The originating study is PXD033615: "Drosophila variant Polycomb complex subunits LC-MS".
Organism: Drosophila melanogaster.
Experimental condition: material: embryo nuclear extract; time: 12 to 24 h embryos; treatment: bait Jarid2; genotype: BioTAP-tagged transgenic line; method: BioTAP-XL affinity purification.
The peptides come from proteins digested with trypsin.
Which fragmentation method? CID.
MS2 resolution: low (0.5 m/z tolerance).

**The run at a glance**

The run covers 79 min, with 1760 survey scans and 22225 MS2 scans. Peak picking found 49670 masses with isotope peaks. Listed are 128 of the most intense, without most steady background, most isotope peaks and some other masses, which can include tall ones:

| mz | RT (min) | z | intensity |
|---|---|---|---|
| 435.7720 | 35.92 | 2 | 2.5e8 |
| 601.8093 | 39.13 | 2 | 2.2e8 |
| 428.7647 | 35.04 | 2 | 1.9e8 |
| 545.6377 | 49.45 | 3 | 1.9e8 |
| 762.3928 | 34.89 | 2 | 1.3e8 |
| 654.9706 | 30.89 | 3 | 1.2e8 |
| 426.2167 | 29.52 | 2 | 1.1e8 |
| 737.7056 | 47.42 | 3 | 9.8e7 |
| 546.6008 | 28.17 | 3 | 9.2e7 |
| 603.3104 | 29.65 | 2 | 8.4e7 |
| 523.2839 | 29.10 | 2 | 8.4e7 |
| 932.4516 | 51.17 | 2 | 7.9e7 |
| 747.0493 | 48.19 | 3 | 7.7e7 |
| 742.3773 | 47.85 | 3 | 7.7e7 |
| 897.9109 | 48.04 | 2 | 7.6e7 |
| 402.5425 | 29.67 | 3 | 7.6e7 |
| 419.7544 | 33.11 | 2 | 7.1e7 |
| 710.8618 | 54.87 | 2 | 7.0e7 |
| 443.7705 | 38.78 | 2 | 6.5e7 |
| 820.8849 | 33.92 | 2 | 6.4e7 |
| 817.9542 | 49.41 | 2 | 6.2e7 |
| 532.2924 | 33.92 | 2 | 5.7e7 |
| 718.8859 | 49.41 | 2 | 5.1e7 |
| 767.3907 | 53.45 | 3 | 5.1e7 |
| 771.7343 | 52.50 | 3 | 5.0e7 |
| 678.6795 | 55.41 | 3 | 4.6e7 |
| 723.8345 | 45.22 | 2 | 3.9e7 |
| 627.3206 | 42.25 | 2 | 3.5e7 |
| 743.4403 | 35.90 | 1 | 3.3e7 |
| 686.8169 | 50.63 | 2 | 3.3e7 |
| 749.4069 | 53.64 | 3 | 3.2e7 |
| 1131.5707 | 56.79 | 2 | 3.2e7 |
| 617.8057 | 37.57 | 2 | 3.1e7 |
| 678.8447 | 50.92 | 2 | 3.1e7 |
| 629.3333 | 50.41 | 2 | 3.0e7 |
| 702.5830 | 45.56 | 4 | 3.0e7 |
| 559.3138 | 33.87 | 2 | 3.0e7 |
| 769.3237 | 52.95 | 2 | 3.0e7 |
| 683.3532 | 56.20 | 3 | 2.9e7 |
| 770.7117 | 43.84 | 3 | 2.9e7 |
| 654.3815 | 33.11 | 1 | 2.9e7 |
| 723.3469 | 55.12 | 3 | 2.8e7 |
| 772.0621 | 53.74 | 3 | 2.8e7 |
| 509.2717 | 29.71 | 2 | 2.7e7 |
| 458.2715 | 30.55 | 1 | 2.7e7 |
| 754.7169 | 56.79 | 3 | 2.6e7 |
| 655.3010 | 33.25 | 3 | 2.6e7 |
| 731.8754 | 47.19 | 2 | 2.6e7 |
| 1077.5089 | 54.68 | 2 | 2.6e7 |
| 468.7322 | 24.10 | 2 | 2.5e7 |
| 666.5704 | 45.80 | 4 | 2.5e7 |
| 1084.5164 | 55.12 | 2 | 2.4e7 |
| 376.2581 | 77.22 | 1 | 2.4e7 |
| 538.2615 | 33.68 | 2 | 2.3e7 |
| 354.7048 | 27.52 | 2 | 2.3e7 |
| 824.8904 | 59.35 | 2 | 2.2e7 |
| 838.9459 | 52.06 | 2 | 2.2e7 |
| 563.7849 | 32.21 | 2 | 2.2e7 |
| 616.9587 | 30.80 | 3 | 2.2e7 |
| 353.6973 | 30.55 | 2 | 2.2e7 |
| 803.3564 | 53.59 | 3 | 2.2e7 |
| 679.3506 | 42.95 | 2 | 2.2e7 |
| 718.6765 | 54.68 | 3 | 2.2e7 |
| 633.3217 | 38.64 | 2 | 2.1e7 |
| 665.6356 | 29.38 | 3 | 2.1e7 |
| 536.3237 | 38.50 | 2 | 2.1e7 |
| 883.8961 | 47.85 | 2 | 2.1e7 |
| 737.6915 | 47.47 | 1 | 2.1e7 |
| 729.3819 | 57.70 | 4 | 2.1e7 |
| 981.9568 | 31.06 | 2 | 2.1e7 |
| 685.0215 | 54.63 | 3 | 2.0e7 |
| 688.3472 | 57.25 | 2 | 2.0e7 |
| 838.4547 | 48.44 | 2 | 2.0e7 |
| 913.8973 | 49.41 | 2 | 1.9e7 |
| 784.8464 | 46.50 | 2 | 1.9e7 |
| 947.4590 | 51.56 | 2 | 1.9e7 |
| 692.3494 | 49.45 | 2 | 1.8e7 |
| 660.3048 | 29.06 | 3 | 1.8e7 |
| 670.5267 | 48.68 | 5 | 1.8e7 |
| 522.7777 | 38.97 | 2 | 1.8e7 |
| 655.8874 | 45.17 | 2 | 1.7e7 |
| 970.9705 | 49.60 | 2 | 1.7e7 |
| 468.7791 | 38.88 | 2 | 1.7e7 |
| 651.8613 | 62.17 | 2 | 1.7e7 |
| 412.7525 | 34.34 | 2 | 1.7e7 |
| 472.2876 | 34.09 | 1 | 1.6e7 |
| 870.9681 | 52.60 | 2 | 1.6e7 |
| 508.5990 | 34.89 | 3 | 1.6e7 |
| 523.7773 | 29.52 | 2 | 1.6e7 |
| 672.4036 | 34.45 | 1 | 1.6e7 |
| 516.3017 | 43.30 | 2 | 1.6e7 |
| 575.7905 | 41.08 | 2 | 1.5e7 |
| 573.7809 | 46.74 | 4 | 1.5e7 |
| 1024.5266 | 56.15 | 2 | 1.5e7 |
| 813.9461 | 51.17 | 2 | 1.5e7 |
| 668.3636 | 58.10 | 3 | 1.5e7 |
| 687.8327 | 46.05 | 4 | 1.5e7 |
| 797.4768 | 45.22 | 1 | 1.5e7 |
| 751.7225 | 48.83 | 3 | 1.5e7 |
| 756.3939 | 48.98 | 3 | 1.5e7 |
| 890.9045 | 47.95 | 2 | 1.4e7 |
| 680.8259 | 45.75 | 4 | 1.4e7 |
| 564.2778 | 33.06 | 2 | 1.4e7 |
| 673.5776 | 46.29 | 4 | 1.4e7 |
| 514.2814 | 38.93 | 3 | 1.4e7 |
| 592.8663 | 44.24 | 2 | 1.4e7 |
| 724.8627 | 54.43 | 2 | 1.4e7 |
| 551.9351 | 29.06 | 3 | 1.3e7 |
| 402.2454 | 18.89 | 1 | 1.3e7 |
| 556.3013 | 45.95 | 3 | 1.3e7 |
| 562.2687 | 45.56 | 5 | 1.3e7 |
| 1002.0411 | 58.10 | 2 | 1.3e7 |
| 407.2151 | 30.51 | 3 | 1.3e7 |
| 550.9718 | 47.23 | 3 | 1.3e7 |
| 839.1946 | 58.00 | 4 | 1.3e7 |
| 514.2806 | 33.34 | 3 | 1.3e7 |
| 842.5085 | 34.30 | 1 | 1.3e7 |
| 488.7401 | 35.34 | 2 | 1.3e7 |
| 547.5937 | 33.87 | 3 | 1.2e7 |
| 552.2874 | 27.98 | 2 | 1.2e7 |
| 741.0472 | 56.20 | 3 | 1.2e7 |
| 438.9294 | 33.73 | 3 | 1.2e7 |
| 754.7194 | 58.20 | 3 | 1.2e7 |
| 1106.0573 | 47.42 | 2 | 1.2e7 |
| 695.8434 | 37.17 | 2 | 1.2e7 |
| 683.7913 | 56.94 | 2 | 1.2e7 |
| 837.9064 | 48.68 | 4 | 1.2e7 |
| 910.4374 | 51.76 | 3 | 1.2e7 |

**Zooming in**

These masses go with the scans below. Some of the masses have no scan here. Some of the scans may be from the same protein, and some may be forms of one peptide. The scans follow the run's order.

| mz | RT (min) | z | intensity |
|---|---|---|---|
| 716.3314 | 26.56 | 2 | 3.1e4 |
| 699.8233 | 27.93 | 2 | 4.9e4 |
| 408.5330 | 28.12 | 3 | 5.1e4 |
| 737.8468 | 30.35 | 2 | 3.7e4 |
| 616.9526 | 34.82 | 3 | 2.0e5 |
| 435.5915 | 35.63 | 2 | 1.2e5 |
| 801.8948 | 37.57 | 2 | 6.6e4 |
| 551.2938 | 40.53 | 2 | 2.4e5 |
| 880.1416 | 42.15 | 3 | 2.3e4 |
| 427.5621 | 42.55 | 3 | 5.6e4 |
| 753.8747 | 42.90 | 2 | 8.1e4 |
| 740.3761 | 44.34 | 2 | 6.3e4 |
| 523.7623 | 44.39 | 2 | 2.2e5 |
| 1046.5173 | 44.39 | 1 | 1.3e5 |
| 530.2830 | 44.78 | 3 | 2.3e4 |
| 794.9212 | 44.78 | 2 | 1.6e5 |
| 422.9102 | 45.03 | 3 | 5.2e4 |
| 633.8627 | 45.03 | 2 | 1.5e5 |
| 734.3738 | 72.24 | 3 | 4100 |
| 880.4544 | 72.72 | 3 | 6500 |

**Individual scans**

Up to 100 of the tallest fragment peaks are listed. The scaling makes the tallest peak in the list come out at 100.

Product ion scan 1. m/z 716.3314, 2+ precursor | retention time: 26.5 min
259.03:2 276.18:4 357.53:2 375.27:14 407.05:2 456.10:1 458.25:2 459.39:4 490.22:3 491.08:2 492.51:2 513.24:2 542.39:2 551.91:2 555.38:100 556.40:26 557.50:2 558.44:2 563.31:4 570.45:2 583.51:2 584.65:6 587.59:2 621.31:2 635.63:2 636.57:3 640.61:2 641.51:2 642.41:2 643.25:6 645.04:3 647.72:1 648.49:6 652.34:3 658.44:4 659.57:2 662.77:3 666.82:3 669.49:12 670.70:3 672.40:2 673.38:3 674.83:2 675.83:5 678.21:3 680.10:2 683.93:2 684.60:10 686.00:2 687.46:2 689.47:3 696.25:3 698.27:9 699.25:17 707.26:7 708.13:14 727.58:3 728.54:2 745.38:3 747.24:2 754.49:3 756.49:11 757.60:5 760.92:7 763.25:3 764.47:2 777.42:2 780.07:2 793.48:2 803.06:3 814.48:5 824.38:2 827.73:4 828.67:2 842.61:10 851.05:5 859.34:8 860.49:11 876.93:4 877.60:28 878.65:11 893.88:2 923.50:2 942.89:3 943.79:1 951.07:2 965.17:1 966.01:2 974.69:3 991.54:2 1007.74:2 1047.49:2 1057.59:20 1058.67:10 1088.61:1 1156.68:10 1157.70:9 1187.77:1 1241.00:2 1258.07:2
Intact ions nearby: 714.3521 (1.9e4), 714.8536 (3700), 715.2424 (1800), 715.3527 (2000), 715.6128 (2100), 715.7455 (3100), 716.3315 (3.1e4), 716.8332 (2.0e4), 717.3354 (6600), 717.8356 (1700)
Peptide: M[+15.9949]QVDDASNPPSVR
Assignment confidence: very high, 99%
Source protein: E3 ubiquitin-protein ligase RING1 (Sce, Q9VB08)
Fragment ions:
mz,ion
276.18,b2
375.27,b3
490.22,b4
555.38,y5
556.40,y5 M+1
652.34,y6-NH3
658.44,b6-H2O
659.57,b6-H2O M+1
669.49,y6
745.38,b7-H2O
756.49,y7
757.60,y7 M+1
763.25,b7
859.34,b8-H2O
860.49,b8-NH3
877.60,b8
878.65,b8 M+1
1057.59,y10
1058.67,y10 M+1
1156.68,y11
1157.70,y11 M+1

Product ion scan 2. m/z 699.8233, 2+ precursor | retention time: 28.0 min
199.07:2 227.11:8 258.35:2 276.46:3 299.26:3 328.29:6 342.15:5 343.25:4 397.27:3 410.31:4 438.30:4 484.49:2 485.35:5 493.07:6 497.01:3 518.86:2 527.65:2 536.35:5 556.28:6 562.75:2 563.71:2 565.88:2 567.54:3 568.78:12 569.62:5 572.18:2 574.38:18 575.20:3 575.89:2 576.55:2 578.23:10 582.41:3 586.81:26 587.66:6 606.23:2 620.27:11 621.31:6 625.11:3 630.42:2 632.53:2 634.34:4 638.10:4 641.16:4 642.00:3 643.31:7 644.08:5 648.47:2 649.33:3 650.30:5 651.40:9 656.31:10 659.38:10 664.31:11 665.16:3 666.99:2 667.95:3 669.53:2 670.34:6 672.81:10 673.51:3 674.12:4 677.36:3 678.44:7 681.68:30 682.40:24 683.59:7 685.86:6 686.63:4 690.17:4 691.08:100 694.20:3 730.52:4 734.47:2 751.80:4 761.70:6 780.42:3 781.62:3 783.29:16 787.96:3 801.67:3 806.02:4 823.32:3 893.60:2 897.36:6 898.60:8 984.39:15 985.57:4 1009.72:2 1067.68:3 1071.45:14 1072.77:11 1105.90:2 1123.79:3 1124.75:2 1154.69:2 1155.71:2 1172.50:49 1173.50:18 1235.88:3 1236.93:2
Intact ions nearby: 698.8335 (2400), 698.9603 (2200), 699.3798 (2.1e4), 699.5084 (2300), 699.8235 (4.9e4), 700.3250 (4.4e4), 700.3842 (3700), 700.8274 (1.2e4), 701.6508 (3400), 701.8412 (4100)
Peptide: LLTSSNYNDDEK
Assignment confidence: very high, 99%
Source protein: DNA topoisomerase 2 (Top2, P15348)
Fragment ions:
mz,ion
227.11,b2
328.29,b3
397.27,b4-H2O
586.81,y10²⁺
620.27,y5
691.08,precursor-H2O²⁺
783.29,y6
897.36,y7
984.39,y8
985.57,y8 M+1
1071.45,y9
1172.50,y10
1173.50,y10 M+1

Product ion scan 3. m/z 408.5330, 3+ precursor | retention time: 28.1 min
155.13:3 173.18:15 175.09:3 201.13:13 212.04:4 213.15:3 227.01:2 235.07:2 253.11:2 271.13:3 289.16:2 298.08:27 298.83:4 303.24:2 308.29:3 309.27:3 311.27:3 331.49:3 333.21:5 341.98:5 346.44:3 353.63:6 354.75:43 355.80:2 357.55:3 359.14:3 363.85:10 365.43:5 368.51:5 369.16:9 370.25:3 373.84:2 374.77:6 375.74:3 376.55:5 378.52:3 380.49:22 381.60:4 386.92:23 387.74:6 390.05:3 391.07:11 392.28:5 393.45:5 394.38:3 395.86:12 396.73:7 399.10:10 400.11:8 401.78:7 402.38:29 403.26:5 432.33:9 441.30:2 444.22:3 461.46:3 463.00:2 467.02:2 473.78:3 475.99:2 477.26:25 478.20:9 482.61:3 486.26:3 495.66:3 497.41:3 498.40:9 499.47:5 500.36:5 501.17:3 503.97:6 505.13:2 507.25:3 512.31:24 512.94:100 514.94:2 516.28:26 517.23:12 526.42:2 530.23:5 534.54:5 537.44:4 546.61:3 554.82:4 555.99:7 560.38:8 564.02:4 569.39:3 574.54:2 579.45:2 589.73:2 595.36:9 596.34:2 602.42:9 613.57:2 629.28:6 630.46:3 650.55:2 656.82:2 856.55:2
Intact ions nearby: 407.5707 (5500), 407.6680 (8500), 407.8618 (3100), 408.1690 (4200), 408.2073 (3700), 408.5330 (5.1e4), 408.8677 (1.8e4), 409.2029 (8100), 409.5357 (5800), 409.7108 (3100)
Peptide: PGM[+15.9949]VDLPEGHR
Assignment confidence: very high, 98%
Source protein: DNA repair protein Rad21 (vtd, Q9UB09)
Fragment ions:
mz,ion
155.13,b2
175.09,y1
298.08,y5²⁺
354.75,y6²⁺
363.85,b7²⁺
369.16,y3
498.40,y4
516.28,b5
517.23,b5 M+1
595.36,y5
596.34,y5 M+1
629.28,b6
630.46,b6 M+1

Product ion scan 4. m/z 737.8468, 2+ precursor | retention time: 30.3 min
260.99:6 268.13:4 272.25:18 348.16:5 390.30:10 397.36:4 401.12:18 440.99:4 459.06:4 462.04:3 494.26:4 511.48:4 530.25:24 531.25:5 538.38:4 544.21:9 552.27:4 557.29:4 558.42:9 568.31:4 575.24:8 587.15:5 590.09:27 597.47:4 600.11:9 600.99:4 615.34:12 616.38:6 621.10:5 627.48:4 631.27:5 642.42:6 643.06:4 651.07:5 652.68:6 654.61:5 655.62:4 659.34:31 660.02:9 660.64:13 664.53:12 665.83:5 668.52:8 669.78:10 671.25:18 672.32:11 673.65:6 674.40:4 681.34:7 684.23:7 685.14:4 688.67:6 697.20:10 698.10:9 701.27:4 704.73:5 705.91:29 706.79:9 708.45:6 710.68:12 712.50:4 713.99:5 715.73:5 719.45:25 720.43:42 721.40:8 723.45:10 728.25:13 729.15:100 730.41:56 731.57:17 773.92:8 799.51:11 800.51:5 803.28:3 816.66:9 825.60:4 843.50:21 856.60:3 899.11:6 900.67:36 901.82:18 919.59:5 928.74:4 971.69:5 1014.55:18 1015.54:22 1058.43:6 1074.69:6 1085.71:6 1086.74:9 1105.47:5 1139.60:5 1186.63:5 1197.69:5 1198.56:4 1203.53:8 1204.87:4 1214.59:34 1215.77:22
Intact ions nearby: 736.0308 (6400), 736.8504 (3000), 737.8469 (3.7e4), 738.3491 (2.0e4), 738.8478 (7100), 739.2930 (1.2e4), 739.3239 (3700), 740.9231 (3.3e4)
Peptide: IM[+15.9949]EANGLAEEEPR
Assignment confidence: very high, 99%
Source protein: FI03643p (polybromo-RA, B7FNJ0)
Fragment ions:
mz,ion
272.25,y2
390.30,b3
530.25,y4
531.25,y4 M+1
557.29,b5-H2O
558.42,b5-NH3
575.24,b5
615.34,b6-NH3
616.38,b6-NH3 M+1
642.42,y5-NH3
659.34,y5
681.34,y12²⁺
729.15,precursor-H2O²⁺
730.41,y6
731.57,y6 M+1
799.51,b8-NH3
800.51,b8-NH3 M+1
843.50,y7
900.67,y8
901.82,y8 M+1
1014.55,y9
1186.63,b11-NH3
1197.69,y11-NH3
1198.56,y11-NH3 M+1
1203.53,b11
1214.59,y11
1215.77,y11 M+1

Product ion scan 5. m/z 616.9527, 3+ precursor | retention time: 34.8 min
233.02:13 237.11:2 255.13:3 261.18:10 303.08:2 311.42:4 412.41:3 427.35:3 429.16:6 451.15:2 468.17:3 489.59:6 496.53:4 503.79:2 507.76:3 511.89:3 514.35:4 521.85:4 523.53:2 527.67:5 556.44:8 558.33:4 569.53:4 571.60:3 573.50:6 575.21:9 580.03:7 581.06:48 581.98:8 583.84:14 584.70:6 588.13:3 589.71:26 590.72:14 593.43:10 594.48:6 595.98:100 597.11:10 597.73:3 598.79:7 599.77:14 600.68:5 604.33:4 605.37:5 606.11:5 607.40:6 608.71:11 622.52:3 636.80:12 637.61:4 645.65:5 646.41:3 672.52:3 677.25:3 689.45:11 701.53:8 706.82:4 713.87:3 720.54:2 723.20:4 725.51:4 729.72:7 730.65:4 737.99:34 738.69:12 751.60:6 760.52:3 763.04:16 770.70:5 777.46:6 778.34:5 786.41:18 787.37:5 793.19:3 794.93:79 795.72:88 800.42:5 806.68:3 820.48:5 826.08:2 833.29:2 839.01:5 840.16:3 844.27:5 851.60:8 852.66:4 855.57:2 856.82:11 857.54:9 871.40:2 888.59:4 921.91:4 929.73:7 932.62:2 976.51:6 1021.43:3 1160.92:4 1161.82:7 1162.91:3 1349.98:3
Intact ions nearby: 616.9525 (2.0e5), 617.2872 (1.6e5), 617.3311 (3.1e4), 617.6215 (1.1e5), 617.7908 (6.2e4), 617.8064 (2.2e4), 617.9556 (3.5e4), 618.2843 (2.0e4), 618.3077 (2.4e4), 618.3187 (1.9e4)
Peptide: M[+15.9949]INGQEPSVM[+15.9949]HPWYK
Assignment confidence: very high, 99%
Source protein: DNA topoisomerase 2 (Top2, P15348)
Fragment ions:
mz,ion
233.02,a2
261.18,b2
581.06,y9²⁺
593.43,y4
689.45,b6
737.99,y12²⁺
786.41,b7
787.37,b7 M+1
794.93,y13²⁺
976.51,y7

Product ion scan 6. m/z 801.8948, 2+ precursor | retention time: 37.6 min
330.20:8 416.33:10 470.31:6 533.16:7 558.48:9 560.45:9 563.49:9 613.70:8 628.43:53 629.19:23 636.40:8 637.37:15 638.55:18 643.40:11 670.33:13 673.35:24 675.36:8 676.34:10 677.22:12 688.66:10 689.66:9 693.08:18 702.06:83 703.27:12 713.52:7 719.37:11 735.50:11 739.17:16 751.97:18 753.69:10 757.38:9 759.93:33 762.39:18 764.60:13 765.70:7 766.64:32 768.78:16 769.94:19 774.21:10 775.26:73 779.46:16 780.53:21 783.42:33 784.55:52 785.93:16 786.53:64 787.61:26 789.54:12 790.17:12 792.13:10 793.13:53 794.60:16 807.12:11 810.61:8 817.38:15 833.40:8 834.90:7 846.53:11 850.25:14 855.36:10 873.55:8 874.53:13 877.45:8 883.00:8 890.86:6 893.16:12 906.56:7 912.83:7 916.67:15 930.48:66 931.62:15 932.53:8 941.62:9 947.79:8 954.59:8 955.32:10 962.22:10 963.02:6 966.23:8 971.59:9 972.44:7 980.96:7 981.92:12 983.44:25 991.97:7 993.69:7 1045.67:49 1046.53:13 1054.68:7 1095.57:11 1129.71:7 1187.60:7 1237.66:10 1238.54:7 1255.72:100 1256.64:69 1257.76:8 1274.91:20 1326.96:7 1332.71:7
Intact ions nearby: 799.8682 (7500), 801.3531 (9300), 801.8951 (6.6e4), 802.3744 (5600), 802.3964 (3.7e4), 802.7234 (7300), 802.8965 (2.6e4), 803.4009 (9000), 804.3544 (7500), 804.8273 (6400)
Peptide: SLM[+15.9949]PLDGSPSSVSGPR
Assignment confidence: high, 95%
Source protein: MOG interacting and ectopic P-granules protein 1 (CG42245-RA, Q3KN57)
Fragment ions:
mz,ion
330.20,b3-H2O
416.33,y4
558.48,b5
628.43,y13²⁺
673.35,b6
702.06,y14²⁺
786.53,y8
787.61,y8 M+1
793.13,precursor-H2O²⁺
817.38,b8
873.55,y9
930.48,y10
931.62,y10 M+1
1045.67,y11
1046.53,y11 M+1
1187.60,b12
1255.72,y13
1256.64,y13 M+1

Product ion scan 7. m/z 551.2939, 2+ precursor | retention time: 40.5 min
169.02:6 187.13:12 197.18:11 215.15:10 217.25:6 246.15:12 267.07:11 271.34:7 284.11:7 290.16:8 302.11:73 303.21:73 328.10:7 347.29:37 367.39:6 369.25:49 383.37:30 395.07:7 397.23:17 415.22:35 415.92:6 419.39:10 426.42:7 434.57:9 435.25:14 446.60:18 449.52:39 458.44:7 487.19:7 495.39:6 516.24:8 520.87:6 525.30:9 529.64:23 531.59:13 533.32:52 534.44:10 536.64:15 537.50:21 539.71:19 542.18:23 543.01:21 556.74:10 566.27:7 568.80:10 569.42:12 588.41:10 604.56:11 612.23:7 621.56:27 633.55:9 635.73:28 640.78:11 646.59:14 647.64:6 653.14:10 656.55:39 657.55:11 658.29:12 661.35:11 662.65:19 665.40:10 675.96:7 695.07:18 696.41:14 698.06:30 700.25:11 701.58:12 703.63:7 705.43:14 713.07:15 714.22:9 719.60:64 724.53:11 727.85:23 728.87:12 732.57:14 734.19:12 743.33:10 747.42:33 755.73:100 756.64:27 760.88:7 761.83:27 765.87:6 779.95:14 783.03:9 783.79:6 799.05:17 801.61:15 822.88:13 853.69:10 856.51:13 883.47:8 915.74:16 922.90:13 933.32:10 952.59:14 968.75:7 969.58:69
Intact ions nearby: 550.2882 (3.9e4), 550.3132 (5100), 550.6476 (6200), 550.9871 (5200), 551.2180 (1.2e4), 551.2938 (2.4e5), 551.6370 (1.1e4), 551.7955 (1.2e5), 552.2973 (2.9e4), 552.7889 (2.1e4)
Peptide: SVPVGDTVTIN
Assignment confidence: very high, 99%
Fragment ions:
mz,ion
187.13,b2
246.15,y2
347.29,y3
383.37,b4
446.60,y4
537.50,b6-H2O
656.55,b7
657.55,b7 M+1
662.65,y6
719.60,y7
755.73,b8
756.64,b8 M+1
856.51,b9
915.74,y9
969.58,b10

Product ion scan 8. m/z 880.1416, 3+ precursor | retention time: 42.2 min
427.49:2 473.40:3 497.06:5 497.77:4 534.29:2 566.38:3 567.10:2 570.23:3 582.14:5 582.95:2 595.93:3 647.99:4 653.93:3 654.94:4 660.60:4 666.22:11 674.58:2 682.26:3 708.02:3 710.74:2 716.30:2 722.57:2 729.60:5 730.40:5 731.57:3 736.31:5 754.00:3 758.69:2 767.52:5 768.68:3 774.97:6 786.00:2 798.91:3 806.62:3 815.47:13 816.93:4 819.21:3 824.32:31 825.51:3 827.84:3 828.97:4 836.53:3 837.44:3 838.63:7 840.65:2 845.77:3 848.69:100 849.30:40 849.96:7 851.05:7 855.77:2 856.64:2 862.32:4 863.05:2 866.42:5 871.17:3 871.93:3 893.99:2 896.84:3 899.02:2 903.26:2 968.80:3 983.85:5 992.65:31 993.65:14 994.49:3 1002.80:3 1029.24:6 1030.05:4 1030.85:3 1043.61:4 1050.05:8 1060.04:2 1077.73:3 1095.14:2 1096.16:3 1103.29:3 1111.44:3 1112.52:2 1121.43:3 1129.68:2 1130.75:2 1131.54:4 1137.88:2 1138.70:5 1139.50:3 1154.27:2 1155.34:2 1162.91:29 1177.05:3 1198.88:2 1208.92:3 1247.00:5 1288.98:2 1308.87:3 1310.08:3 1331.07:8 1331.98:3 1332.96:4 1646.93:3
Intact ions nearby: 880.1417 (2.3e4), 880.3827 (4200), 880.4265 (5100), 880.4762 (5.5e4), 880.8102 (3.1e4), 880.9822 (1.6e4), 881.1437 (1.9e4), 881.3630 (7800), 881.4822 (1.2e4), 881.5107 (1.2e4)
Peptide: RAEQQAVANPAATPAGLPAGGGAPGLPAK
Assignment confidence: high, 90%
Source protein: SOSS complex subunit B homolog (CG5181, Q9VM17)
Fragment ions:
mz,ion
666.22,y16²⁺
824.32,b17²⁺ or y10
992.65,y12
1162.91,b26²⁺ or y14
1308.87,b13
1646.93,b17

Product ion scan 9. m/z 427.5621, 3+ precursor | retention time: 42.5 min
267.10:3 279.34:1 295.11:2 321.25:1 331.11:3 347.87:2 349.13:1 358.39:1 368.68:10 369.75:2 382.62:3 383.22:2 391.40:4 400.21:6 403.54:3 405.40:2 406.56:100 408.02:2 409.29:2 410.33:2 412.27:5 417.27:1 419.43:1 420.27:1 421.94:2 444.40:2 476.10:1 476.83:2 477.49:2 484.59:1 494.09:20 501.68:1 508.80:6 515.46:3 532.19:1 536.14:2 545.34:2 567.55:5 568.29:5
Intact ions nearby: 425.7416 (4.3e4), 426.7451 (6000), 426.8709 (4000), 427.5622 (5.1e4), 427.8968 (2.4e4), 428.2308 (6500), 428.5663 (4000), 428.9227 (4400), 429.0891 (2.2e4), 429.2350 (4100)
Peptide: M[+15.9949]FYEHIILAK
Assignment confidence: very high, 99%
Source protein: DNA repair protein Rad21 (vtd, Q9UB09)
Fragment ions:
mz,ion
267.10,a2
331.11,y3
412.27,y7²⁺
444.40,y4
494.09,y8²⁺

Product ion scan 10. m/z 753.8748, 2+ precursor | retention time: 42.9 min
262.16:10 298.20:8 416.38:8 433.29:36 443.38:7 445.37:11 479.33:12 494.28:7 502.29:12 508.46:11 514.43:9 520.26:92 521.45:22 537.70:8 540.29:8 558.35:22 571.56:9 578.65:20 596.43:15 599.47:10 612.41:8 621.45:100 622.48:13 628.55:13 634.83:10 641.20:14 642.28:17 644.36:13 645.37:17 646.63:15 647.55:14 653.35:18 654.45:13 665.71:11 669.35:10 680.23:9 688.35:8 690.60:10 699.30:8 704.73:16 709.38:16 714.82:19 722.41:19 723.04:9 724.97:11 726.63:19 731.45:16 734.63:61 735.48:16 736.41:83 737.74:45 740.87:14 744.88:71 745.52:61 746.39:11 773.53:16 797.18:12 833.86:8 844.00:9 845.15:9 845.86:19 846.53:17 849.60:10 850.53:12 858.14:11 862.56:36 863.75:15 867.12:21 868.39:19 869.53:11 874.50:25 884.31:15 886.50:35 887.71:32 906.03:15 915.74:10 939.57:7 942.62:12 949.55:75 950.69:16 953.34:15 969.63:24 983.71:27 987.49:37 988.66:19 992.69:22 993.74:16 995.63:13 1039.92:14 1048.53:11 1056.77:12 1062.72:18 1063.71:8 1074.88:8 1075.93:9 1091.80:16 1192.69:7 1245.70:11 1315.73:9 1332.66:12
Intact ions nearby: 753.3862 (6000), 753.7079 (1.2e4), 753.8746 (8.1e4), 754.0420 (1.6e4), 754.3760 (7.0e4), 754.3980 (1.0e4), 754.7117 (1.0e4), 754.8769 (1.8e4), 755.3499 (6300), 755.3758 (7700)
Peptide: DSLELSQLTSGNSR
Assignment confidence: very high, 99%
Source protein: DNA repair protein Rad21 (vtd, Q9UB09)
Fragment ions:
mz,ion
262.16,y2
298.20,b3-H2O
433.29,y4
445.37,b4
502.29,y5-H2O
520.26,y5
521.45,y5 M+1
540.29,b5-H2O
558.35,b5
596.43,y11²⁺
621.45,y6
622.48,y6 M+1
645.37,b6
734.63,y7
735.48,y7 M+1
744.88,precursor-H2O²⁺
773.53,b7
862.56,y8
863.75,y8 M+1
886.50,b8
949.55,y9
950.69,y9 M+1
969.63,b9-H2O
987.49,b9
988.66,b9 M+1
1062.72,y10
1063.71,y10 M+1
1245.70,b12
1315.73,b13-NH3
1332.66,b13

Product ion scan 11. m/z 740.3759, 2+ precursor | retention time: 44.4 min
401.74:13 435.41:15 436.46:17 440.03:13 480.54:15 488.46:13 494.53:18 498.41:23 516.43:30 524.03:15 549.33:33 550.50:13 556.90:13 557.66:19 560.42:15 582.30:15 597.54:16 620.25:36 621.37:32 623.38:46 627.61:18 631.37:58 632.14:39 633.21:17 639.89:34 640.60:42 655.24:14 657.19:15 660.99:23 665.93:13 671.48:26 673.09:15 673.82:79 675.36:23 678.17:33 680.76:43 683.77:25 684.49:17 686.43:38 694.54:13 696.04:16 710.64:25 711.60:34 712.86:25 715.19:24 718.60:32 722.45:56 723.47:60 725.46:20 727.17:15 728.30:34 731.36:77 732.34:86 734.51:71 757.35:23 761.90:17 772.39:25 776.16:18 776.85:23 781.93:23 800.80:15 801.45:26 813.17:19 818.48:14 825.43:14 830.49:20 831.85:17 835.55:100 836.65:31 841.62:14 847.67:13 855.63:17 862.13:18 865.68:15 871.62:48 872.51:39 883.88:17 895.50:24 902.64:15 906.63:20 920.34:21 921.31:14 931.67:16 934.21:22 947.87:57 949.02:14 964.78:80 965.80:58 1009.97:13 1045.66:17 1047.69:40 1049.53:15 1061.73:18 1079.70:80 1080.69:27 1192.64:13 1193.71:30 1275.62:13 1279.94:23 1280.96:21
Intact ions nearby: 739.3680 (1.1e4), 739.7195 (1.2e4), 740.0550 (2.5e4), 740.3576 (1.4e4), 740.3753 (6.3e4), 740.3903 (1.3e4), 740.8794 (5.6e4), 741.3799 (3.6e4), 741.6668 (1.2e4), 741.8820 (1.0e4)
Peptide: ISSLDETNANFLR
Assignment confidence: very high, 99%
Source protein: IP13529p (anon-21Cb, Q9VPM7)
Fragment ions:
mz,ion
435.41,y3
488.46,a5
498.41,b5-H2O
516.43,b5
549.33,y4
550.50,y4 M+1
620.25,y5
640.60,y11²⁺
731.36,precursor-H2O²⁺
734.51,y6
835.55,y7
836.65,y7 M+1
931.67,b9
964.78,y8
965.80,y8 M+1
1045.66,b10
1079.70,y9
1080.69,y9 M+1
1192.64,y10 or b11

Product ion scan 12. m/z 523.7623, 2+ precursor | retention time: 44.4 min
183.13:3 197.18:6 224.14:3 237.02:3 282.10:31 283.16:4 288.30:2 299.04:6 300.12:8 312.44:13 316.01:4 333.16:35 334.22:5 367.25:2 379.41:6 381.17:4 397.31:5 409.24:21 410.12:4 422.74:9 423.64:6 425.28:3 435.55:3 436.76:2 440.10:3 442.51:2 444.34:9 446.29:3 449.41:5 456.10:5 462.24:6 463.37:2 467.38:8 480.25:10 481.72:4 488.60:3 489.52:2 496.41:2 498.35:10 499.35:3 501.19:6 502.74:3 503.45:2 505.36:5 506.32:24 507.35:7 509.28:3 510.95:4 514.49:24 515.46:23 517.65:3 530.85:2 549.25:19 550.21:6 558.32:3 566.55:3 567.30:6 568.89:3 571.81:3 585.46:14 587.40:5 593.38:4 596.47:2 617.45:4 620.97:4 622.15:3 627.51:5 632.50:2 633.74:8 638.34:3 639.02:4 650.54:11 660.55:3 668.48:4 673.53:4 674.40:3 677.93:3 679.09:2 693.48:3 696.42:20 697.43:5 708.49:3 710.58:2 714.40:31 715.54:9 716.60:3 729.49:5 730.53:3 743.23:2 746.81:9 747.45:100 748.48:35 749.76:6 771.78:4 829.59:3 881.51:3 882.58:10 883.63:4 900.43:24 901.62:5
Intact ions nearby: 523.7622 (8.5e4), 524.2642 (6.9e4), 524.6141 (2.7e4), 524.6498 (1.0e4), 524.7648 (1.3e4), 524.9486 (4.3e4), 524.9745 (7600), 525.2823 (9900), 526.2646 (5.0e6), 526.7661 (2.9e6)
Peptide: LSVPTSEWQ
Assignment confidence: very high, 99%
Fragment ions:
mz,ion
183.13,b2-H2O
282.10,b3-H2O
333.16,y2
397.31,b4
462.24,y3
463.37,y3 M+1
480.25,b5-H2O
498.35,b5
499.35,b5 M+1
549.25,y4
550.21,y4 M+1
567.30,b6-H2O
585.46,b6
696.42,b7-H2O
697.43,b7-H2O M+1
714.40,b7
715.54,b7 M+1
747.45,y6
748.48,y6 M+1
900.43,b8
901.62,b8 M+1

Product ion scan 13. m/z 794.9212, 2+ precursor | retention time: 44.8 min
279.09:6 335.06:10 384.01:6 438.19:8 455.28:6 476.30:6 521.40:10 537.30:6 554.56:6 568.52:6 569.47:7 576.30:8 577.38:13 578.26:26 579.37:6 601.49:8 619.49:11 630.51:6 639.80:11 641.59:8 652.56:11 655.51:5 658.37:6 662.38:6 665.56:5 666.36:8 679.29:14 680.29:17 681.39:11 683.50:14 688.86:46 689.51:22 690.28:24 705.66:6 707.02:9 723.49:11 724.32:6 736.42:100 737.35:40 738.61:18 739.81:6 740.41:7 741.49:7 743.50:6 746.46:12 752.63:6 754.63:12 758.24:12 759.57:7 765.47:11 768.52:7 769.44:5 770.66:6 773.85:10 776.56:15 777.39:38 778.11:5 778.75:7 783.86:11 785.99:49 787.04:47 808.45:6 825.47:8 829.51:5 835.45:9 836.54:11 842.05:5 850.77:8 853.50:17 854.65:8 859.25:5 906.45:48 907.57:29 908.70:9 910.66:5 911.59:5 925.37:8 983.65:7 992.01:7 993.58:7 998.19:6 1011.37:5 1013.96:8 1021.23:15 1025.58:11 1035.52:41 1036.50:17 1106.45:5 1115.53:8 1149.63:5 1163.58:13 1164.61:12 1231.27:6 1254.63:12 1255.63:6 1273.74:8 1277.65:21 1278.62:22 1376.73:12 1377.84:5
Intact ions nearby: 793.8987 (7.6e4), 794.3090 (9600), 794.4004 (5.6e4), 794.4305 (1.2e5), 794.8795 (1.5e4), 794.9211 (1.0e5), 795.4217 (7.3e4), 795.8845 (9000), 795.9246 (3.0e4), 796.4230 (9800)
Peptide: VLVNGAEGIGTGWSTK
Assignment confidence: very high, 99%
Source protein: DNA topoisomerase 2 (Top2, P15348)
Fragment ions:
mz,ion
335.06,y3
455.28,a5
521.40,y4
537.30,b6-NH3
578.26,y5
579.37,y5 M+1
662.38,y6-NH3
666.36,b7-NH3
679.29,y6
683.50,b7
688.86,y14²⁺
736.42,y7
737.35,y7 M+1
740.41,b8
785.99,precursor-H2O²⁺
825.47,a9
835.45,b9-H2O
836.54,b9-NH3
853.50,b9
854.65,b9 M+1
906.45,y9
907.57,y9 M+1
910.66,b10
993.58,b11-H2O
1035.52,y10
1036.50,y10 M+1
1163.58,y12
1254.63,b13
1255.63,b13 M+1
1277.65,y13
1376.73,y14
1377.84,y14 M+1

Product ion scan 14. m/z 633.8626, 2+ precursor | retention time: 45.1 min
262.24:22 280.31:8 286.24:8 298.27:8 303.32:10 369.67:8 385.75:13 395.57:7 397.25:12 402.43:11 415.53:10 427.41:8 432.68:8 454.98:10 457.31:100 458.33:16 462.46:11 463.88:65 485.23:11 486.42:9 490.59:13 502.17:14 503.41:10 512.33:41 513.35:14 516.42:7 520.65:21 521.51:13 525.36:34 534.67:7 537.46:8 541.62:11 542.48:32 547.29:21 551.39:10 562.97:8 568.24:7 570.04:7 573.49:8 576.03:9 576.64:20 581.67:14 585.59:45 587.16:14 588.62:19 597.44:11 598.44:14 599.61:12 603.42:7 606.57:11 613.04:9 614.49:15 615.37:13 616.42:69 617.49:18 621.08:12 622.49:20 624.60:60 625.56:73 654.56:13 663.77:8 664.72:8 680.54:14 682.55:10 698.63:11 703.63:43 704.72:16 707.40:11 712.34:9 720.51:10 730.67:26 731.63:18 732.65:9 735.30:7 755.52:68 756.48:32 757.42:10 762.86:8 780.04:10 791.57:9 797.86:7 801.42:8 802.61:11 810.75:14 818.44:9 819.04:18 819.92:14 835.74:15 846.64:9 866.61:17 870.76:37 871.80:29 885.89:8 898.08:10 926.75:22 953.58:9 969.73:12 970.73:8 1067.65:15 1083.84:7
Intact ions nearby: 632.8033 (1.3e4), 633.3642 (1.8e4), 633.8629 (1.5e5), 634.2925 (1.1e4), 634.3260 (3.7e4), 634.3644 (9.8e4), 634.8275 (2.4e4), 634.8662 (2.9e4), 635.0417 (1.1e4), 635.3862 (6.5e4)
Peptide: PSLVDGLKPGQR
Assignment confidence: very high, 99%
Source protein: DNA topoisomerase 2 (Top2, P15348)
Fragment ions:
mz,ion
280.31,b3-H2O
286.24,y2-NH3
298.27,b3
303.32,y2
397.25,b4
457.31,y4
458.33,y4 M+1
512.33,b5
513.35,b5 M+1
585.59,y11²⁺ or y5
624.60,precursor-H2O²⁺
698.63,y6
755.52,y7
756.48,y7 M+1
969.73,y9
970.73,y9 M+1

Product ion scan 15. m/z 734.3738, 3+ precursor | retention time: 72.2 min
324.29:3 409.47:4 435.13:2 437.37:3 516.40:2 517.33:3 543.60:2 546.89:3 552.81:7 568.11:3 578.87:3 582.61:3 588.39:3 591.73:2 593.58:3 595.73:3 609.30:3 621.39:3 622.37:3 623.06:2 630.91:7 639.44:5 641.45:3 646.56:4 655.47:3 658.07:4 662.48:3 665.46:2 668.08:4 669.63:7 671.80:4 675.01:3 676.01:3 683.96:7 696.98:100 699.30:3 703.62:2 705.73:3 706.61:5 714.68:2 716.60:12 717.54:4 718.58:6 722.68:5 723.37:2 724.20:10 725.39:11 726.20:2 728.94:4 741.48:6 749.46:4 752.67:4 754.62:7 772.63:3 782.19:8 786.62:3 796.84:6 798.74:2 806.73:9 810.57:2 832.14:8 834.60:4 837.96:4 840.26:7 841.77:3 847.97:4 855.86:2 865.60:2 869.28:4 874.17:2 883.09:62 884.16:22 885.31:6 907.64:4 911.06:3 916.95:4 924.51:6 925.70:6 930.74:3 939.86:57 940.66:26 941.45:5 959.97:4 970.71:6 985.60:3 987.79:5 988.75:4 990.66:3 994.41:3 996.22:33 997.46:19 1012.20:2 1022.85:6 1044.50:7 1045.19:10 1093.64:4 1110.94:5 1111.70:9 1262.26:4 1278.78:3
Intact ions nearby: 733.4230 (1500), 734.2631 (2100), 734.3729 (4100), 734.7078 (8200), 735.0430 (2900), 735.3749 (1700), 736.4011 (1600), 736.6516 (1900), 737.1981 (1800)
Peptide: LPIISDDLSHWSDIFTWR
Assignment confidence: very high, 99%
Source protein: Transcription-associated protein 1 (Nipped-A, Q8I8U7)
Fragment ions:
mz,ion
324.29,b3
437.37,b4
609.30,y4
696.98,y17³⁺
724.20,y11²⁺
883.09,y14²⁺
924.51,y7
939.86,y15²⁺
996.22,y16²⁺

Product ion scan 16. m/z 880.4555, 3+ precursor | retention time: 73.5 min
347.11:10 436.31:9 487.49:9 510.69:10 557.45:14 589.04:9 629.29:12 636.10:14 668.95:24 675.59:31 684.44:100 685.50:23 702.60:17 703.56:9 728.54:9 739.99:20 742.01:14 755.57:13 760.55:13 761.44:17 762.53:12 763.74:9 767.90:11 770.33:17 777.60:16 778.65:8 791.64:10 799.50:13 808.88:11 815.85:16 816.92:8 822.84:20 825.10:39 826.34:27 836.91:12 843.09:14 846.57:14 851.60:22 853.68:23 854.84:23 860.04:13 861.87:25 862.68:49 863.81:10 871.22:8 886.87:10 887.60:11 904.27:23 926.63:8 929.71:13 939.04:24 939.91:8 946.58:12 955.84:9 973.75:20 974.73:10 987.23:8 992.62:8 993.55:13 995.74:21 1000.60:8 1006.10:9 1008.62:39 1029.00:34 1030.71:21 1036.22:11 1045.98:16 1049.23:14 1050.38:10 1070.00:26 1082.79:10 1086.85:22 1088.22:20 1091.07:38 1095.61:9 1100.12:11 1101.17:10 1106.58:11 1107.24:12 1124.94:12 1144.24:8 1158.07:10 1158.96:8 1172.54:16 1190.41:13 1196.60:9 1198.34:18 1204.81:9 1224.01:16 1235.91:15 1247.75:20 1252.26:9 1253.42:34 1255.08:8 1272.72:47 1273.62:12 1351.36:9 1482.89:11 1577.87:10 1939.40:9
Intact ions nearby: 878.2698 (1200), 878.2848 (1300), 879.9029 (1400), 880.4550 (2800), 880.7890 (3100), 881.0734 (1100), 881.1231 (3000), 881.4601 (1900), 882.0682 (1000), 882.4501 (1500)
Peptide: EPPPEFEFIADPPSISALDLDIVK
Assignment confidence: very high, 99%
Source protein: Splicing factor 3A subunit 1 (Sf3a1, Q9VEP9)
Fragment ions:
mz,ion
487.49,y9²⁺ or b8²⁺
636.10,y12²⁺
675.59,y13-H2O²⁺
684.44,y13²⁺
702.60,y6
703.56,y6 M+1
742.01,y14²⁺
777.60,y15²⁺ or b14²⁺
825.10,b15-H2O²⁺ or y16-H2O²⁺
904.27,b17-H2O²⁺
973.75,y9
974.73,y9 M+1
1045.98,y19²⁺
1086.85,y10
1272.72,b11
1273.62,b11 M+1
1482.89,y14

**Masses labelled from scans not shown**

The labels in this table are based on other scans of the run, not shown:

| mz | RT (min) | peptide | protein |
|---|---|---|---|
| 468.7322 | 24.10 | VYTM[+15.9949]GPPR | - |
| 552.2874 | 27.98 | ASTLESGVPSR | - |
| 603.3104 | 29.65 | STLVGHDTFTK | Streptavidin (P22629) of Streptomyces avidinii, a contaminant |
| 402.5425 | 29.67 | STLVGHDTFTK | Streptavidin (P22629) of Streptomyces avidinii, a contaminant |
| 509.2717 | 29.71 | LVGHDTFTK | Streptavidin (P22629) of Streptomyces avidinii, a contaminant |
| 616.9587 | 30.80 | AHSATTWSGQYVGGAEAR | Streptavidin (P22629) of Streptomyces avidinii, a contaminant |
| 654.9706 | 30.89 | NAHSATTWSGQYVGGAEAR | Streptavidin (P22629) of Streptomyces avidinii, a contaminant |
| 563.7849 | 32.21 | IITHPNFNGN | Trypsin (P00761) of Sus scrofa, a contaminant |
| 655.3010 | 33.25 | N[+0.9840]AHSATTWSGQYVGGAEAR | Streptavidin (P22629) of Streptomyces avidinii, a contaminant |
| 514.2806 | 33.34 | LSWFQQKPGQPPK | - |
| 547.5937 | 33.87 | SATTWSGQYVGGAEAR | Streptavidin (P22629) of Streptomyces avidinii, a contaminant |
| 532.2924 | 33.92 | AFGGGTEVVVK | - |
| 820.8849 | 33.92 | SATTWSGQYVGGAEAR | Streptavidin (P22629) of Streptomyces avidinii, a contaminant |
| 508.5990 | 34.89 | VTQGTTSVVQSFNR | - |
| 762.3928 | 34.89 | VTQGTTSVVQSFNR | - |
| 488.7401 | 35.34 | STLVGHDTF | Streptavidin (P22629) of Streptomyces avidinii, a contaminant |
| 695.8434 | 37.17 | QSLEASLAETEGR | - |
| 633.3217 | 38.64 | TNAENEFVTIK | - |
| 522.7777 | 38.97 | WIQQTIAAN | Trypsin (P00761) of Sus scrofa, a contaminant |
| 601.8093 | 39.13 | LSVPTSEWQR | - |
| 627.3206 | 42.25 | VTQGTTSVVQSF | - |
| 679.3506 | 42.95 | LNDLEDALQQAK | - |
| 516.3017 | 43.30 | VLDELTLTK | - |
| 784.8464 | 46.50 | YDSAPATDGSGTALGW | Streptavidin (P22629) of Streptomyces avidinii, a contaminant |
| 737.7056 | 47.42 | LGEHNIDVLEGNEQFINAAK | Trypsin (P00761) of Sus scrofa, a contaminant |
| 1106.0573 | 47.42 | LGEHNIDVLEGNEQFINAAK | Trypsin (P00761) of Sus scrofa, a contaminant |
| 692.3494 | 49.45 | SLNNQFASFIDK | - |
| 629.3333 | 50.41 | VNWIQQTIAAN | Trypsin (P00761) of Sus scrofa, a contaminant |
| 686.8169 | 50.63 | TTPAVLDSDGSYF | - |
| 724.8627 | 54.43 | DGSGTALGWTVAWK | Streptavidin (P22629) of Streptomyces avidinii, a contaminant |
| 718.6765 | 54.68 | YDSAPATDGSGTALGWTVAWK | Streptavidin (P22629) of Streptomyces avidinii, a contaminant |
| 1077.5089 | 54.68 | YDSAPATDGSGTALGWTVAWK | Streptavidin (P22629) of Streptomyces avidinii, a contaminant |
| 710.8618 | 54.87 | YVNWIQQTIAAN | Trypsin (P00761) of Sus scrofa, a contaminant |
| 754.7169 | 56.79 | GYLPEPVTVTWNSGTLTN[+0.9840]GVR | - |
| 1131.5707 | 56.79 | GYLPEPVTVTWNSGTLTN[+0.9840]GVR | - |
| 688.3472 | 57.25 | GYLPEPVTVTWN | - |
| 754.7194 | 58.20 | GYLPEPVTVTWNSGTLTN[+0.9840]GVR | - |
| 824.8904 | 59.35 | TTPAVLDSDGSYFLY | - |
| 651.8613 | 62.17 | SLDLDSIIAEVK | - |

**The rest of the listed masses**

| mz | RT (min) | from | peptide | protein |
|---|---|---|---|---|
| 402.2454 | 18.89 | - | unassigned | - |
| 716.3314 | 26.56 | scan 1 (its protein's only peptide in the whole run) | M[+15.9949]QVDDASNPPSVR | Sce (rests on one peptide) |
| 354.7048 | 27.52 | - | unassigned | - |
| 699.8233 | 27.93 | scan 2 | LLTSSNYNDDEK | Top2 |
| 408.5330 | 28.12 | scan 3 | PGM[+15.9949]VDLPEGHR | vtd |
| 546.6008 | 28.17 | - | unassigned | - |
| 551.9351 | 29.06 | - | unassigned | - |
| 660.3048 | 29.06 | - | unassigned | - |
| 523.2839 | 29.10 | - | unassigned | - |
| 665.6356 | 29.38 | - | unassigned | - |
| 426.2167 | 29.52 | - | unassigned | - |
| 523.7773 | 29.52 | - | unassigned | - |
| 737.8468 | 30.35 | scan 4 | IM[+15.9949]EANGLAEEEPR | polybromo-RA |
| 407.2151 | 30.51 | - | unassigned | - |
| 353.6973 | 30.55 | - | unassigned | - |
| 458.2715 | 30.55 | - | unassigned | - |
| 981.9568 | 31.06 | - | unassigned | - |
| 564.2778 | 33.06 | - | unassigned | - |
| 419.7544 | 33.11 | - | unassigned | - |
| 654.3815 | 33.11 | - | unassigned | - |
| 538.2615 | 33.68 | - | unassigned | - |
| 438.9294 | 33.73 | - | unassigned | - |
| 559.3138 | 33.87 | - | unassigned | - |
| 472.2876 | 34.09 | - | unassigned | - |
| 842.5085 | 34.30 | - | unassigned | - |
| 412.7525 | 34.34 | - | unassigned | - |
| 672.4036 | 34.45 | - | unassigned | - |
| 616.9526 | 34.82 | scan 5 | M[+15.9949]INGQEPSVM[+15.9949]HPWYK | Top2 |
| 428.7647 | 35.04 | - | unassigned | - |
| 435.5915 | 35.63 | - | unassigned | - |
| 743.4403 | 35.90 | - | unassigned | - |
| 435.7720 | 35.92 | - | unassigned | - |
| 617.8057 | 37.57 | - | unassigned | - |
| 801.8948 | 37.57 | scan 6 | SLM[+15.9949]PLDGSPSSVSGPR | MOG interacting and ectopic P-granules protein 1 (Q3KN57) |
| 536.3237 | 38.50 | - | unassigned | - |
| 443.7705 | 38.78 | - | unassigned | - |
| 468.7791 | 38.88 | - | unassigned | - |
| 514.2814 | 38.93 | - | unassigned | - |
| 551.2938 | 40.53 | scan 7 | SVPVGDTVTIN | - |
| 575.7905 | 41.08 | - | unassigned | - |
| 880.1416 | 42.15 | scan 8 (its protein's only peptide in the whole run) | RAEQQAVANPAATPAGLPAGGGAPGLPAK | CG5181 (rests on one peptide) |
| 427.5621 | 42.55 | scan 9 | M[+15.9949]FYEHIILAK | vtd |
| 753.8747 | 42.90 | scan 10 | DSLELSQLTSGNSR | vtd |
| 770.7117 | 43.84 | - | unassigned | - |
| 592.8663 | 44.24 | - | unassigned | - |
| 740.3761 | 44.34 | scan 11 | ISSLDETNANFLR | anon-21Cb |
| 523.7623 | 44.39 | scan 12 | LSVPTSEWQ | - |
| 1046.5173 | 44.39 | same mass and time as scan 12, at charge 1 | LSVPTSEWQ | - |
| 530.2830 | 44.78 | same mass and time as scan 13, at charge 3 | VLVNGAEGIGTGWSTK | Top2 |
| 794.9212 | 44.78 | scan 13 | VLVNGAEGIGTGWSTK | Top2 |
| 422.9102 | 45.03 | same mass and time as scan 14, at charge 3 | PSLVDGLKPGQR | Top2 |
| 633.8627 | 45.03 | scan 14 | PSLVDGLKPGQR | Top2 |
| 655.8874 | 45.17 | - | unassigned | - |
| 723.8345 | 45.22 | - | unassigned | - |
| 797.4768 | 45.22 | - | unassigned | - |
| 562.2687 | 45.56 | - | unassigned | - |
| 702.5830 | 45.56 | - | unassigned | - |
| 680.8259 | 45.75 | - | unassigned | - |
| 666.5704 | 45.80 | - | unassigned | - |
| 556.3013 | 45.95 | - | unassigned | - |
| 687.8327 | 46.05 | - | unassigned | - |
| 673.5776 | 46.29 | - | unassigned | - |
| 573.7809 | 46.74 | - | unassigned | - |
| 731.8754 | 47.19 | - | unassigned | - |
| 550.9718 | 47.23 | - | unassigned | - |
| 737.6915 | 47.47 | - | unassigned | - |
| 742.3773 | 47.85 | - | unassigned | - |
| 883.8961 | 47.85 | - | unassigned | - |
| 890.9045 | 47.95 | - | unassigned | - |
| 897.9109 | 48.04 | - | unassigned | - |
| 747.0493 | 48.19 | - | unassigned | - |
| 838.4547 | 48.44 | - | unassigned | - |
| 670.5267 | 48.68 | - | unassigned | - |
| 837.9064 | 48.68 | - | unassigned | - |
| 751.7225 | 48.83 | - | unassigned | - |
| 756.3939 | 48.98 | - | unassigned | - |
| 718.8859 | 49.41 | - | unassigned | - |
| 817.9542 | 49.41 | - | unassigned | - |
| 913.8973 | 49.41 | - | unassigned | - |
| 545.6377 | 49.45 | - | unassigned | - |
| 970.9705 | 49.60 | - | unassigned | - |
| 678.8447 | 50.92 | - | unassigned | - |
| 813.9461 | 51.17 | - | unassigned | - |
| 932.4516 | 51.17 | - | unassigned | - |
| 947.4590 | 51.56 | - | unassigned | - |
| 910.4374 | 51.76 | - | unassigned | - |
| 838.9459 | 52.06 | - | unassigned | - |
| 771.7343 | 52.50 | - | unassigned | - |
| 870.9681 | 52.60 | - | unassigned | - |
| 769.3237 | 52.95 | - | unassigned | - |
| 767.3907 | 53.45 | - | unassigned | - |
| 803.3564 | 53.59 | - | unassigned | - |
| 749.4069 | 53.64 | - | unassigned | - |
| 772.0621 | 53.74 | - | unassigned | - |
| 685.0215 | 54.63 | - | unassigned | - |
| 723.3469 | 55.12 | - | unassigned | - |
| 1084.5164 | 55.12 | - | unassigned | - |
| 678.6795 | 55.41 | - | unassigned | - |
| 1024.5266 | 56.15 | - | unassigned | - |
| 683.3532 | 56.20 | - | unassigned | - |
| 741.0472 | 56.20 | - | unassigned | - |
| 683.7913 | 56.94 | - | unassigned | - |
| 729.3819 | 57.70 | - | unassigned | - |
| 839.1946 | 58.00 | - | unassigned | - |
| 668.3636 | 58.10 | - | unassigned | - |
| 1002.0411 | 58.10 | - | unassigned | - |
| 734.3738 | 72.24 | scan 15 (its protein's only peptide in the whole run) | LPIISDDLSHWSDIFTWR | Nipped-A (rests on one peptide) |
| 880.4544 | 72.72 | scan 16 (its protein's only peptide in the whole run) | EPPPEFEFIADPPSISALDLDIVK | Sf3a1 (rests on one peptide) |
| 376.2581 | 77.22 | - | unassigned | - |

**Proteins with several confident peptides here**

- Scans 2, 5, 13 and 14: 4 peptides of DNA topoisomerase 2 (Top2, P15348). These scans cover residues 126-137, 696-707, 828-843 and 859-873 of its 1447 residues.
- Scans 3, 9 and 10: 3 peptides of DNA repair protein Rad21 (vtd, Q9UB09). These scans cover residues 1-10, 91-101 and 659-672 of its 715 residues.